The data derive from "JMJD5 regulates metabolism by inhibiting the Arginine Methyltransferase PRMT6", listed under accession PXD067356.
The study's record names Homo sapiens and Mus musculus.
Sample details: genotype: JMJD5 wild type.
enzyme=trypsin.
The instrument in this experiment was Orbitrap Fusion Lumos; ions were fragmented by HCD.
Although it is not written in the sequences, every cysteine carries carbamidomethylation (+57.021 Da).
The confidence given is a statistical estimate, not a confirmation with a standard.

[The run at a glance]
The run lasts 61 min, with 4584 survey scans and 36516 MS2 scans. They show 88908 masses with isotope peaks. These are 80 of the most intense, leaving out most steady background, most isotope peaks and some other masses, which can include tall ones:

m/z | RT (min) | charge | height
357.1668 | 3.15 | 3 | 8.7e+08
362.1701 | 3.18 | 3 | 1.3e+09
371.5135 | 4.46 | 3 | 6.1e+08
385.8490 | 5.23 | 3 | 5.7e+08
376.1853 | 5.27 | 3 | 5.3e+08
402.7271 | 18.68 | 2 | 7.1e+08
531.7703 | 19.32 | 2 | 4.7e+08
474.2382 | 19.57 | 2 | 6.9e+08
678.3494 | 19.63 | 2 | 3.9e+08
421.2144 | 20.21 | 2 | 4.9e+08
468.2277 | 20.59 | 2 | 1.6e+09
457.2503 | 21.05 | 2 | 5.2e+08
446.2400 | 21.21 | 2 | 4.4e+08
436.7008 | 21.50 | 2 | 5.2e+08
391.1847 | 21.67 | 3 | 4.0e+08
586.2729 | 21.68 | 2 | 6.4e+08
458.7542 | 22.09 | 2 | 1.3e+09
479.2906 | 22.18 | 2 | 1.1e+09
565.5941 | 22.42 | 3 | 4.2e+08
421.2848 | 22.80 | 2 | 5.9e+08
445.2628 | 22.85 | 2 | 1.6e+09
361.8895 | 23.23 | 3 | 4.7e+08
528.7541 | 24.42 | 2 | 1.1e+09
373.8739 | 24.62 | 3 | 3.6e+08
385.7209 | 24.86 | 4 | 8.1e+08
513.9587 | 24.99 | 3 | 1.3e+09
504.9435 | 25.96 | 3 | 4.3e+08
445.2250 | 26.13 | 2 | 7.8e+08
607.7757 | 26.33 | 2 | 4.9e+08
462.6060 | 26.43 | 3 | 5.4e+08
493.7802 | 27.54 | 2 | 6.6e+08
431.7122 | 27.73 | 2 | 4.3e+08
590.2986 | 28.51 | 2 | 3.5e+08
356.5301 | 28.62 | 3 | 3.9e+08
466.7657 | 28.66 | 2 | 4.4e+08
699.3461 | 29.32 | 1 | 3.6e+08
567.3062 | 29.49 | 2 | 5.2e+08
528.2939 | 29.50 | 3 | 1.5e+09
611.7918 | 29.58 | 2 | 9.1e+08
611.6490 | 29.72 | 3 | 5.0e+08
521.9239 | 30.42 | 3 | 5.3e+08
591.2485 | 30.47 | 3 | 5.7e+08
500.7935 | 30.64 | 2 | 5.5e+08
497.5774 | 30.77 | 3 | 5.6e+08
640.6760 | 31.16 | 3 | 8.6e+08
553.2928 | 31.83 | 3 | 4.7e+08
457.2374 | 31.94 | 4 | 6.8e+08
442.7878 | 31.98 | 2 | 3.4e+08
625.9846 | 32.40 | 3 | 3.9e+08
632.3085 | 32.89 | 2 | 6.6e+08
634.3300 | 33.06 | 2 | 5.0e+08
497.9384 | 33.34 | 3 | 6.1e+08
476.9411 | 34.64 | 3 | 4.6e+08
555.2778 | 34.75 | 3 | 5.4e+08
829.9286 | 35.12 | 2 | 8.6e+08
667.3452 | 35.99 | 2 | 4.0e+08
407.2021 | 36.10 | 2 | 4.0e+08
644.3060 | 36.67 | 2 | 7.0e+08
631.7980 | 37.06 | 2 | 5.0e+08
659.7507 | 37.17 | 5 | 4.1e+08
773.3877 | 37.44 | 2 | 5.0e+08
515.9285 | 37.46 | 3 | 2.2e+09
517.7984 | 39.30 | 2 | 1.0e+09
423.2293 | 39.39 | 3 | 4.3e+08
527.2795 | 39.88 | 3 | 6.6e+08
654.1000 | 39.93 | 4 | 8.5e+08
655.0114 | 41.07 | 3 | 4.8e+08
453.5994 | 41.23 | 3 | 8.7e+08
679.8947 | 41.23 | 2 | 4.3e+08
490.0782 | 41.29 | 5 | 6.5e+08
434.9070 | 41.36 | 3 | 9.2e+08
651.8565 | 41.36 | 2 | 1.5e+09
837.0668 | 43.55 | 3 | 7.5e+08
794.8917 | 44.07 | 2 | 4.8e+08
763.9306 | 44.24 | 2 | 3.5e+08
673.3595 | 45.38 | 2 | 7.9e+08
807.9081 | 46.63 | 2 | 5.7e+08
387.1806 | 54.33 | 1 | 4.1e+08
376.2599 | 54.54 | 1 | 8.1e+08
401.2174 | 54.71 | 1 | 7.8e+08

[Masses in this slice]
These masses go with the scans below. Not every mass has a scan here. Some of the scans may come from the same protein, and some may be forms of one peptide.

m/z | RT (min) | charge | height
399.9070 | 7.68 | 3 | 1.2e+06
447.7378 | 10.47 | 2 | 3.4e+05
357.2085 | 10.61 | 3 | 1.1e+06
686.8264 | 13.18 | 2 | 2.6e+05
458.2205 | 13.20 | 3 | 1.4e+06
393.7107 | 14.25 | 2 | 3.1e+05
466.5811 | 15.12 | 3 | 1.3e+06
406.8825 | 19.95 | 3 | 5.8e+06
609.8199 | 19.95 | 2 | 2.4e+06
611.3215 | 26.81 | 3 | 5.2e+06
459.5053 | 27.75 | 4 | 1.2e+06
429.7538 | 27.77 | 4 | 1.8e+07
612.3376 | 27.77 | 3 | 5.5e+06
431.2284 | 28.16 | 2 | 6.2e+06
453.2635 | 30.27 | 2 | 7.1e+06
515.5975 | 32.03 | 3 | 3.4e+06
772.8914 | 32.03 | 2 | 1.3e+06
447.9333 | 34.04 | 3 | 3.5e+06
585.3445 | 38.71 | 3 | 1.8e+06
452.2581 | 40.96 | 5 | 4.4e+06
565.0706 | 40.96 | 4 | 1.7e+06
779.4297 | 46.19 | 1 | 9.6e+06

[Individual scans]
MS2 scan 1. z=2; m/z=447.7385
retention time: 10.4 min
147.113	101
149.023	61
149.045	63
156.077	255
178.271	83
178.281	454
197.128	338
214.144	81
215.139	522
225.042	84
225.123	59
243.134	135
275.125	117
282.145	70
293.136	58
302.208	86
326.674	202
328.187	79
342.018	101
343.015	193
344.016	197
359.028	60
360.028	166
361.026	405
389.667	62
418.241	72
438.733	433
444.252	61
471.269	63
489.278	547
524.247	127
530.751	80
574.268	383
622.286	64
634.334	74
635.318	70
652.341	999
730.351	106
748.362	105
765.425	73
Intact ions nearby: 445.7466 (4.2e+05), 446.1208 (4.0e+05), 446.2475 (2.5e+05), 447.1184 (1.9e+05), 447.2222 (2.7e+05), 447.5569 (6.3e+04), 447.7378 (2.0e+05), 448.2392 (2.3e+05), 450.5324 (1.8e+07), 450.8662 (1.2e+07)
Proposed peptide: ELYARDK (prob. 98%)
Source protein: Rho guanine nucleotide exchange factor 2 (ARHGEF2, Q92974)
Ions assigned:
* 147.113 = y1
* 215.139 = a2
* 225.123 = b2-H2O
* 243.134 = b2
* 326.674 = y5++
* 418.241 = y3
* 438.733 = p-H2O++
* 471.269 = y4-H2O
* 489.278 = y4
* 634.334 = y5-H2O
* 635.318 = y5-NH3
* 652.341 = y5
* 730.351 = b6-H2O
* 748.362 = b6
* 765.425 = y6

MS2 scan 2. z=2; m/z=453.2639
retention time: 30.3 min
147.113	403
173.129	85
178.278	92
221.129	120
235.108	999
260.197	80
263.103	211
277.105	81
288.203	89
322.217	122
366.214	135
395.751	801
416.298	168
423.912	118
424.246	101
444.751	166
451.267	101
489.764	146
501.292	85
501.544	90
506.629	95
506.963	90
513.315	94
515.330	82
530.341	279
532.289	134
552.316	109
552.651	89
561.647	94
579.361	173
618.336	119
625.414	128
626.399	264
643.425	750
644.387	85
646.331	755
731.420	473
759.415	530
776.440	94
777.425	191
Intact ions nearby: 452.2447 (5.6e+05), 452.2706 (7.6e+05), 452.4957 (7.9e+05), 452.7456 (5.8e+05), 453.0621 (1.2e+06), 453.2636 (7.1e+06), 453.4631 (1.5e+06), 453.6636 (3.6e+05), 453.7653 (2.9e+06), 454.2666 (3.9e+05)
Proposed peptide: DFLRNLK (prob. 99%)
Source protein: Rac GTPase-activating protein 1 (RACGAP1, Q9H0H5)
Ions assigned:
* 147.113 = y1
* 235.108 = a2
* 260.197 = y2
* 263.103 = b2
* 322.217 = y5++
* 395.751 = y6++
* 444.751 = p-NH3++
* 513.315 = y4-NH3
* 530.341 = y4
* 532.289 = b4
* 618.336 = a5
* 626.399 = y5-NH3
* 643.425 = y5
* 646.331 = b5
* 731.420 = a6
* 759.415 = b6

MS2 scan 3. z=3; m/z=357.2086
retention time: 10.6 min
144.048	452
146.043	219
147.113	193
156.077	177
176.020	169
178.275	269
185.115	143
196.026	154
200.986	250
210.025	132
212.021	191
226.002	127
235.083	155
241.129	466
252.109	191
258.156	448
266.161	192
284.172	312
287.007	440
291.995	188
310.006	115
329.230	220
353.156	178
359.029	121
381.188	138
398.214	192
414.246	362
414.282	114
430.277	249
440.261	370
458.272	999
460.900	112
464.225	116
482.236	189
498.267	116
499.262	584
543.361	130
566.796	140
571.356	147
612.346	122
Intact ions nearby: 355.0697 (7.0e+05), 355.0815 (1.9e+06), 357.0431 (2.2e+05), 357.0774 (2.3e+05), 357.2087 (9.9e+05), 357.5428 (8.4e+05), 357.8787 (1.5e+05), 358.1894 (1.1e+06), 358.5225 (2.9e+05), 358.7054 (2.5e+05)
Proposed peptide: TRVTLTNHK (prob. 99%)
Source protein: Pleiotropic regulator 1 (PLRG1, O43660)
Ions assigned:
* 147.113 = y1
* 241.129 = b2-NH3
* 252.109 = internal NH
* 258.156 = b2
* 266.161 = y2-H2O
* 284.172 = y2
* 329.230 = a3
* 353.156 = internal TNH
* 381.188 = y3-NH3
* 398.214 = y3
* 430.277 = a4
* 440.261 = b4-H2O
* 458.272 = b4
* 482.236 = y4-NH3
* 499.262 = y4
* 543.361 = a5
* 571.356 = b5
* 612.346 = y5

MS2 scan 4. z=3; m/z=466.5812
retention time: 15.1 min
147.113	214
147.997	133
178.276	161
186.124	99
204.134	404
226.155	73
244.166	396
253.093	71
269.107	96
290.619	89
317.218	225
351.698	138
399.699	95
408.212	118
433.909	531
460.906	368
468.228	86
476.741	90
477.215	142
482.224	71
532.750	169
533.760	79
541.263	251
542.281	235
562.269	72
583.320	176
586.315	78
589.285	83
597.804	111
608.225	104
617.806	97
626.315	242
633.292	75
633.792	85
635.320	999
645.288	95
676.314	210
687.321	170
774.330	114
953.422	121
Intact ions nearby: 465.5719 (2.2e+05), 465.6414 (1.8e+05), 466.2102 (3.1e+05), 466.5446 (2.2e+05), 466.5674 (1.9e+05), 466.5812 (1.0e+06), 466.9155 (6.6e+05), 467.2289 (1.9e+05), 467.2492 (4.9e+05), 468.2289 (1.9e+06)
Proposed peptide: KWQRTDHELGK (prob. 99%)
Source protein: Rac GTPase-activating protein 1 (RACGAP1, Q9H0H5)
Ions assigned:
* 147.113 = y1
* 186.124 = y2-H2O
* 204.134 = y2
* 253.093 = internal DH
* 317.218 = y3
* 399.699 = b6-NH3++
* 408.212 = b6++
* 460.906 = p-NH3+++
* 468.228 = b7-NH3++
* 476.741 = b7++
* 532.750 = b8-NH3++
* 541.263 = b8++
* 542.281 = y9++
* 583.320 = y5
* 589.285 = b9-NH3++
* 597.804 = b9++
* 617.806 = b10-NH3++
* 626.315 = b10++
* 635.320 = y10++

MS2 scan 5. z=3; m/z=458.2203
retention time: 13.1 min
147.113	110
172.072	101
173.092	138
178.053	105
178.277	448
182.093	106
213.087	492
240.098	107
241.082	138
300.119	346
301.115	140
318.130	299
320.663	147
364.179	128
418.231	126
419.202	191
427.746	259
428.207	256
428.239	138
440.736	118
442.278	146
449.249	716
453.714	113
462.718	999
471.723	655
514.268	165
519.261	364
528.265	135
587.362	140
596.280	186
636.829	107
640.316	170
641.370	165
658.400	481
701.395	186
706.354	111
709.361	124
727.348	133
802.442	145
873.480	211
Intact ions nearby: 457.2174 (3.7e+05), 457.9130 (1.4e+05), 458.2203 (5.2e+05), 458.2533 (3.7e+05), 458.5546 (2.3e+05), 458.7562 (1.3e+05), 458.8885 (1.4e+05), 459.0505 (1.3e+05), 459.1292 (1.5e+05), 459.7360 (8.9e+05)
Proposed peptide: TRSGTHSQSLPDS (prob. 90%)
Source protein: Mediator of RNA polymerase II transcription subunit 21 (MED21, Q13503)
Ions assigned:
* 213.087 = internal PD
* 300.119 = y3-H2O
* 318.130 = y3
* 320.663 = b6++
* 364.179 = b7++
* 419.202 = b8-H2O++
* 428.207 = b8++
* 462.718 = b9-H2O++
* 471.723 = b9++
* 519.261 = b10-H2O++
* 528.265 = b10++
* 640.316 = b6
* 727.348 = b7

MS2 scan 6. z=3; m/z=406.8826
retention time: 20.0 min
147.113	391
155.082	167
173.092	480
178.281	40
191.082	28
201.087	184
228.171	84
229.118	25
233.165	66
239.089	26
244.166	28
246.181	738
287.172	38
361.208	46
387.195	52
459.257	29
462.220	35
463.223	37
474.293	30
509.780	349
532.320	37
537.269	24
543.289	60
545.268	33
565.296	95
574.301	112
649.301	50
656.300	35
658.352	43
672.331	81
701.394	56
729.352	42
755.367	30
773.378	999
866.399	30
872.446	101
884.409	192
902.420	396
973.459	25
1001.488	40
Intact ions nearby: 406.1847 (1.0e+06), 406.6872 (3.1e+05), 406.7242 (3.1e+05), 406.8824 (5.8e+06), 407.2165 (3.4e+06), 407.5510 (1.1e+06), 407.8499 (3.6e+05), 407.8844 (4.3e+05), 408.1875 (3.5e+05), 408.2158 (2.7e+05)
Proposed peptide: AETERSALDVK (prob. 99%)
Source protein: Rac GTPase-activating protein 1 (RACGAP1, Q9H0H5)
Ions assigned:
* 147.113 = y1
* 173.092 = a2
* 201.087 = b2
* 228.171 = y2-H2O
* 229.118 = internal LD
* 246.181 = y2
* 361.208 = y3
* 459.257 = y8++
* 474.293 = y4
* 509.780 = y9++
* 565.296 = y10-H2O++
* 574.301 = y10++
* 656.300 = b6-H2O
* 973.459 = b9

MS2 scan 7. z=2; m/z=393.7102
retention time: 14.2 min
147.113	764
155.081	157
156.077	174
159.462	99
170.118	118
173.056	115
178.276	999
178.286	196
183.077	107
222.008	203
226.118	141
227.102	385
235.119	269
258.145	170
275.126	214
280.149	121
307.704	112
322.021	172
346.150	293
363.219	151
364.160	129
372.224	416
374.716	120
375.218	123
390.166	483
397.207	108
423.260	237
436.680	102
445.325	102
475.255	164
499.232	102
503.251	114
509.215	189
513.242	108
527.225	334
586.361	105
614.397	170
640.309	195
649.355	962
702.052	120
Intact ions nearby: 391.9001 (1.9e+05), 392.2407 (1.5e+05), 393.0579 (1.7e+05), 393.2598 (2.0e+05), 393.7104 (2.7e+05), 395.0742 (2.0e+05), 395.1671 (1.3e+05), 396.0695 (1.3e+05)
Proposed peptide: unknown

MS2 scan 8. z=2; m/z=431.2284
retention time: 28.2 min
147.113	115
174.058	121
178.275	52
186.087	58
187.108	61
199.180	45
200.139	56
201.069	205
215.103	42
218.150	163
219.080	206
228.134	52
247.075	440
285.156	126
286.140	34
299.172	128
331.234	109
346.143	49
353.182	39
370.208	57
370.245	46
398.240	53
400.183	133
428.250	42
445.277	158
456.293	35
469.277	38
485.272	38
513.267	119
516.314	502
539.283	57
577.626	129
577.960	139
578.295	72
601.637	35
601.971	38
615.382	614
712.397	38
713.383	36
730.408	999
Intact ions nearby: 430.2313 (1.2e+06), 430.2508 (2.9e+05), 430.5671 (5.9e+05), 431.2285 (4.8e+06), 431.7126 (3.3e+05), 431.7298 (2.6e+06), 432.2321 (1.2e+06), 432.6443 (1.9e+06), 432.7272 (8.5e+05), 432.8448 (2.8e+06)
Proposed peptide: MDVANLAK (prob. 99%)
Source protein: Rac GTPase-activating protein 1 (RACGAP1, Q9H0H5)
Ions assigned:
* 147.113 = y1
* 186.087 = internal AN
* 187.108 = internal DV-CO
* 200.139 = y2-H2O
* 215.103 = internal DV
* 218.150 = y2
* 219.080 = a2
* 228.134 = internal NL
* 247.075 = b2
* 285.156 = internal VAN
* 286.140 = internal DVA
* 299.172 = internal ANL
* 331.234 = y3
* 346.143 = b3
* 370.208 = internal ANLA
* 398.240 = internal VANL
* 400.183 = internal DVAN
* 428.250 = y4-NH3
* 445.277 = y4
* 516.314 = y5
* 615.382 = y6
* 712.397 = y7-H2O
* 713.383 = y7-NH3
* 730.408 = y7

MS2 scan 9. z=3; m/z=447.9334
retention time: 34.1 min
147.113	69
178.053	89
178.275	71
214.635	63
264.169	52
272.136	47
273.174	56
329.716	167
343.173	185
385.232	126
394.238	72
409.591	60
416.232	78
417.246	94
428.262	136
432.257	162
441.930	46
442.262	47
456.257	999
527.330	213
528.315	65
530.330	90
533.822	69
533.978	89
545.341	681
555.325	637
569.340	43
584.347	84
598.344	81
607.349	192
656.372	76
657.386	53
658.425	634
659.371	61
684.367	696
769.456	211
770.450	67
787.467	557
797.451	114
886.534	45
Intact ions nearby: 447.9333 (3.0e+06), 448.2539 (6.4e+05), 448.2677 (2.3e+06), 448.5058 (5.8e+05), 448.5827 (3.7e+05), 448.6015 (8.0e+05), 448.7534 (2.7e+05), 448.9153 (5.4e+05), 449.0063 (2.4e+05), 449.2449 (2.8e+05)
Proposed peptide: DRALVELLREK (prob. 99%)
Source protein: Rho guanine nucleotide exchange factor 2 (ARHGEF2, Q92974)
Ions assigned:
* 147.113 = y1
* 264.169 = y4-H2O++
* 272.136 = b2
* 273.174 = y4++
* 329.716 = y5++
* 343.173 = b3
* 385.232 = y6-H2O++
* 394.238 = y6++
* 409.591 = y10+++
* 428.262 = a4
* 432.257 = y3
* 441.930 = p-H2O+++
* 442.262 = p-NH3+++
* 456.257 = b4
* 527.330 = y4-H2O
* 528.315 = y4-NH3
* 533.822 = b9++
* 545.341 = y4
* 555.325 = b5
* 598.344 = b10++
* 656.372 = a6
* 658.425 = y5
* 684.367 = b6
* 769.456 = y6-H2O
* 787.467 = y6
* 797.451 = b7
* 886.534 = y7

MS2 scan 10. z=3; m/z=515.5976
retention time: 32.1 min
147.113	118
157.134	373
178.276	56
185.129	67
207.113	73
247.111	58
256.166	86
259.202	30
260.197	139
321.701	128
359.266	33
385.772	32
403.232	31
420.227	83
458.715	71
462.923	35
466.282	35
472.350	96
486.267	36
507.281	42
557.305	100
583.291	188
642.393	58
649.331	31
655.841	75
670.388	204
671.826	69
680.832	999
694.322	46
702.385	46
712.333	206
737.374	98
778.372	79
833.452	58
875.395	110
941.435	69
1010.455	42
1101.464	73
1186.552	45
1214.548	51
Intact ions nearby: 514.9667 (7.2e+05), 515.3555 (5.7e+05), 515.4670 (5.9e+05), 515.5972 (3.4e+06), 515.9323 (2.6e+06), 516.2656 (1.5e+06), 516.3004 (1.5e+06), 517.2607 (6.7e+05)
Proposed peptide: AISRELYEYCIK (prob. 99%)
Source protein: Protein BUD31 homolog (BUD31, P41223)
Ions assigned:
* 147.113 = y1
* 157.134 = a2
* 185.129 = b2
* 260.197 = y2
* 420.227 = y3
* 486.267 = internal ISRE
* 557.305 = b5
* 583.291 = y4
* 642.393 = a6
* 670.388 = b6
* 671.826 = y10-H2O++
* 680.832 = y10++
* 694.322 = y5-H2O
* 712.333 = y5
* 737.374 = y11++
* 833.452 = b7
* 875.395 = y6

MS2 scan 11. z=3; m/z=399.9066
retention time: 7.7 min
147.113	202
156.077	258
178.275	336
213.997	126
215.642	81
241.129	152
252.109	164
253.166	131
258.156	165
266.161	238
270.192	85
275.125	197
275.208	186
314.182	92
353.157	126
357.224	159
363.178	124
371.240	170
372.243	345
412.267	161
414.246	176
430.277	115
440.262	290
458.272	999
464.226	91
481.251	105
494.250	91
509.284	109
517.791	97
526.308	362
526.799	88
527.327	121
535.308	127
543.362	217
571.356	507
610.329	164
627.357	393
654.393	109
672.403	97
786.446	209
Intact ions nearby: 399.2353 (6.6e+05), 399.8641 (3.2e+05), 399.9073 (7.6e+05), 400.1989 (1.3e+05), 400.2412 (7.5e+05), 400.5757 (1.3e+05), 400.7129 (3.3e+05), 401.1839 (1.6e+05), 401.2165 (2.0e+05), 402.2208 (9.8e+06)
Compared with scan 3, the neutral mass is about 128.09 Da heavier. Recurring here: scan 3's b2, b4, b5 and y1. Shifted by that mass: scan 3's y2 to 412.267 (y3 here), y3 to 526.308 (y4 here), y4 to 627.357 (y5 here).
Proposed peptide: TRVTLTNHKK (prob. 99%)
Source protein: Pleiotropic regulator 1 (PLRG1, O43660)
Ions assigned:
* 147.113 = y1
* 241.129 = b2-NH3
* 252.109 = internal NH
* 258.156 = b2
* 266.161 = internal HK
* 275.208 = y2
* 314.182 = y5++
* 353.157 = internal TNH
* 357.224 = b3
* 412.267 = y3
* 430.277 = a4
* 440.262 = b4-H2O
* 458.272 = b4
* 481.251 = internal TNHK
* 509.284 = y4-NH3
* 517.791 = b9-NH3++
* 526.308 = y4
* 543.362 = a5
* 571.356 = b5
* 610.329 = y5-NH3
* 627.357 = y5
* 654.393 = b6-H2O
* 672.403 = b6
* 786.446 = b7

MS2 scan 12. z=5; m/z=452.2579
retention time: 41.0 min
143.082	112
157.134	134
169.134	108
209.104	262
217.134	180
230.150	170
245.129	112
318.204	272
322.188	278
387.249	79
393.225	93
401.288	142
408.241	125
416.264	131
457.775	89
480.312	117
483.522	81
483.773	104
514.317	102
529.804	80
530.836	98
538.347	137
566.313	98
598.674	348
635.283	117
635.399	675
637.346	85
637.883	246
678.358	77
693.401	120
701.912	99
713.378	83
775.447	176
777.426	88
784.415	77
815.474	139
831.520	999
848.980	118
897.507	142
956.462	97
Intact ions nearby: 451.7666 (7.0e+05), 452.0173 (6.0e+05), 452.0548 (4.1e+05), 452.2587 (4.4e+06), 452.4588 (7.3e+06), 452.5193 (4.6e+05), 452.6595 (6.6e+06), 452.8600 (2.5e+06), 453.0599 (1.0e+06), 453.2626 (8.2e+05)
Proposed peptide: AALAHPFFQDVTKPVPHLRL (prob. 99%)
Source protein: Cyclin-dependent kinase 2 (CDK2, P24941)
Ions assigned:
* 143.082 = b2
* 209.104 = internal AH
* 217.134 = internal PF-CO
* 230.150 = internal TK
* 245.129 = internal PF
* 318.204 = y5++
* 322.188 = internal LAH
* 387.249 = y10+++
* 393.225 = internal ALAH
* 401.288 = y3
* 416.264 = y7++
* 480.312 = y8++
* 530.836 = y9++
* 538.347 = y4
* 598.674 = y15+++
* 635.283 = internal PFFQD
* 635.399 = y5
* 637.883 = y11++
* 693.401 = y12-NH3++
* 701.912 = y12++
* 775.447 = y13++
* 831.520 = y7
* 848.980 = y14++
* 897.507 = y15++

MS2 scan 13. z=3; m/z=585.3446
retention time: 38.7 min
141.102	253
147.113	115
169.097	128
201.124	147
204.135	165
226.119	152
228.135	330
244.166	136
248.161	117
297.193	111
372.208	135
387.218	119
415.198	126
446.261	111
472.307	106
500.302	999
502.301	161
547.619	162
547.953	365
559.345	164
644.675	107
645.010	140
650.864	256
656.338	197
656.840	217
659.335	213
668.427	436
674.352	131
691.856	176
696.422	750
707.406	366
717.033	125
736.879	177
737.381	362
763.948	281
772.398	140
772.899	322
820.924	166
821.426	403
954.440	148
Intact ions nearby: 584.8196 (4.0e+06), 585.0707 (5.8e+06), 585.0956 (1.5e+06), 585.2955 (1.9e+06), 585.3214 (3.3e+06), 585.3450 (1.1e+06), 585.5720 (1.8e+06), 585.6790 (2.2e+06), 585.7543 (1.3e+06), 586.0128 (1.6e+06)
Proposed peptide: LNILTRPSGILVNDTK (prob. 90%)
Source protein: Zinc finger CCHC domain-containing protein 8 (ZCCHC8, Q6NZY4)
Ions assigned:
* 147.113 = y1
* 228.135 = b2
* 248.161 = y2
* 650.864 = y12++
* 696.422 = b13++
* 707.406 = y13++
* 763.948 = y14++

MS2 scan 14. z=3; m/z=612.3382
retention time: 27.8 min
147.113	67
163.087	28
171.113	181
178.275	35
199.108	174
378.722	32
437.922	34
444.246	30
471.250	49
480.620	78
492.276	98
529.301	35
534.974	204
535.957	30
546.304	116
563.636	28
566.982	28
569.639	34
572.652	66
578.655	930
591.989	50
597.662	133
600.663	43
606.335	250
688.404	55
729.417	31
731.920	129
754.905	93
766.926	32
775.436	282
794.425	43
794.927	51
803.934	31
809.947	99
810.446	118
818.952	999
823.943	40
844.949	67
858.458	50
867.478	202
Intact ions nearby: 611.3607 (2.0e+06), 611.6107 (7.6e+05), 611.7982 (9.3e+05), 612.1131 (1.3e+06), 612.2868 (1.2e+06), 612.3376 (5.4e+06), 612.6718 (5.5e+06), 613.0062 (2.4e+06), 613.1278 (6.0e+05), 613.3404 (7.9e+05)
Proposed peptide: TPSSSSLSQRVRSTLTK (prob. 90%)
Source protein: Rac GTPase-activating protein 1 (RACGAP1, Q9H0H5)
Ions assigned:
* 147.113 = y1
* 171.113 = a2
* 199.108 = b2
* 546.304 = y15+++
* 578.655 = y16+++
* 606.335 = p-H2O+++
* 688.404 = y12++
* 731.920 = y13++
* 766.926 = y14-NH3++
* 775.436 = y14++
* 794.425 = b15++
* 794.927 = b15++ M+1
* 809.947 = y15-H2O++
* 810.446 = y15-NH3++
* 818.952 = y15++
* 844.949 = b16++
* 867.478 = y16++

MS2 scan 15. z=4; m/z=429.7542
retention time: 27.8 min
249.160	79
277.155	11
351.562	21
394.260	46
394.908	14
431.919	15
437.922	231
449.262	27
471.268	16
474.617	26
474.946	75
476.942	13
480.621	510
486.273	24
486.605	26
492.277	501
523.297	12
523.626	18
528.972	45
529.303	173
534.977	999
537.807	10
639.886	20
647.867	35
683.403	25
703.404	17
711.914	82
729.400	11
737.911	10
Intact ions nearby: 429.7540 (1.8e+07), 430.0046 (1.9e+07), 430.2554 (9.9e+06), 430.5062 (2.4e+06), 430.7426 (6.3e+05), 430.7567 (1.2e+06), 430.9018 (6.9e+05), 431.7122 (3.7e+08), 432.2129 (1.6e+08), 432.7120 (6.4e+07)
Proposed peptide: unidentified

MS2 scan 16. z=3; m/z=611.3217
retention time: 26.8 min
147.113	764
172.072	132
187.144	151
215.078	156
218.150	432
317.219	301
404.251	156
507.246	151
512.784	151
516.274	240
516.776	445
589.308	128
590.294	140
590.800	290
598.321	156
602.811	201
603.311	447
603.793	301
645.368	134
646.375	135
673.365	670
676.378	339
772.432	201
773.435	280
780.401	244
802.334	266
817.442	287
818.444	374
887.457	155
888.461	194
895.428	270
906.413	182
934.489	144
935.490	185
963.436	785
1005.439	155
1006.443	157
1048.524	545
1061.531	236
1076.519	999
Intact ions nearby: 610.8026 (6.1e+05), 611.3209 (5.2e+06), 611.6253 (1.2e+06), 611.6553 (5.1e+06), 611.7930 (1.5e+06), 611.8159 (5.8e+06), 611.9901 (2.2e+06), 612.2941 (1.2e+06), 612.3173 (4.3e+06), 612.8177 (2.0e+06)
Proposed peptide: TRSIGSAVDQGNESIVAK (prob. 90%)
Source protein: Rac GTPase-activating protein 1 (RACGAP1, Q9H0H5)
Ions assigned:
* 147.113 = y1
* 218.150 = y2
* 317.219 = y3
* 645.368 = a7
* 646.375 = y6
* 673.365 = b7
* 772.432 = b8
* 817.442 = y8
* 887.457 = b9

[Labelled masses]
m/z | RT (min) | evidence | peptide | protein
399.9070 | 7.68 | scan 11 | TRVTLTNHKK | PLRG1
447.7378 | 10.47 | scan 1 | ELYARDK | ARHGEF2
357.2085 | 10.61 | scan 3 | TRVTLTNHK | PLRG1
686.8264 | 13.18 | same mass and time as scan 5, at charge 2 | TRSGTHSQSLPDS | MED21
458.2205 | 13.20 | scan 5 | TRSGTHSQSLPDS | MED21
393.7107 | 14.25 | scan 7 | not assigned | -
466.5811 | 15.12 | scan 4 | KWQRTDHELGK | RACGAP1
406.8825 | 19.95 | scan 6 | AETERSALDVK | RACGAP1
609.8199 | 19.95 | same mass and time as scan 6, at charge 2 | AETERSALDVK | RACGAP1
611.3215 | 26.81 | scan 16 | TRSIGSAVDQGNESIVAK | RACGAP1
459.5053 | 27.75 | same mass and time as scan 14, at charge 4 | TPSSSSLSQRVRSTLTK | RACGAP1
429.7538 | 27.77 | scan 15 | not assigned | -
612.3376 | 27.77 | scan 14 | TPSSSSLSQRVRSTLTK | RACGAP1
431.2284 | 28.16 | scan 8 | MDVANLAK | RACGAP1
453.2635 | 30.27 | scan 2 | DFLRNLK | RACGAP1
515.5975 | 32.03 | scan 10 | AISRELYEYCIK | BUD31
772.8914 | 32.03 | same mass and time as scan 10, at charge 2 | AISRELYEYCIK | BUD31
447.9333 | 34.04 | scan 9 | DRALVELLREK | ARHGEF2
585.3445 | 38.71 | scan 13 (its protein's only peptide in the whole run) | LNILTRPSGILVNDTK | ZCCHC8 (rests on one peptide)
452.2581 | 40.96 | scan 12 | AALAHPFFQDVTKPVPHLRL | CDK2
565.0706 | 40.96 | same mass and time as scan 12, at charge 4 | AALAHPFFQDVTKPVPHLRL | CDK2
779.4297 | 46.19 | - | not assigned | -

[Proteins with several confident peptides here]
- Scans 1 and 9: 2 peptides of Rho guanine nucleotide exchange factor 2 (ARHGEF2, Q92974). These scans cover residues 354-360 and 601-611 of its 986 residues.
- Scans 2, 4, 6, 8, 14 and 16: 6 peptides of Rac GTPase-activating protein 1 (RACGAP1, Q9H0H5). These scans cover residues 43-53, 61-71, 201-218, 424-430, 491-498 and 588-604 of its 632 residues.
- Scans 3 and 11: 2 peptides of Pleiotropic regulator 1 (PLRG1, O43660). These scans cover residues 364-373 of its 514 residues.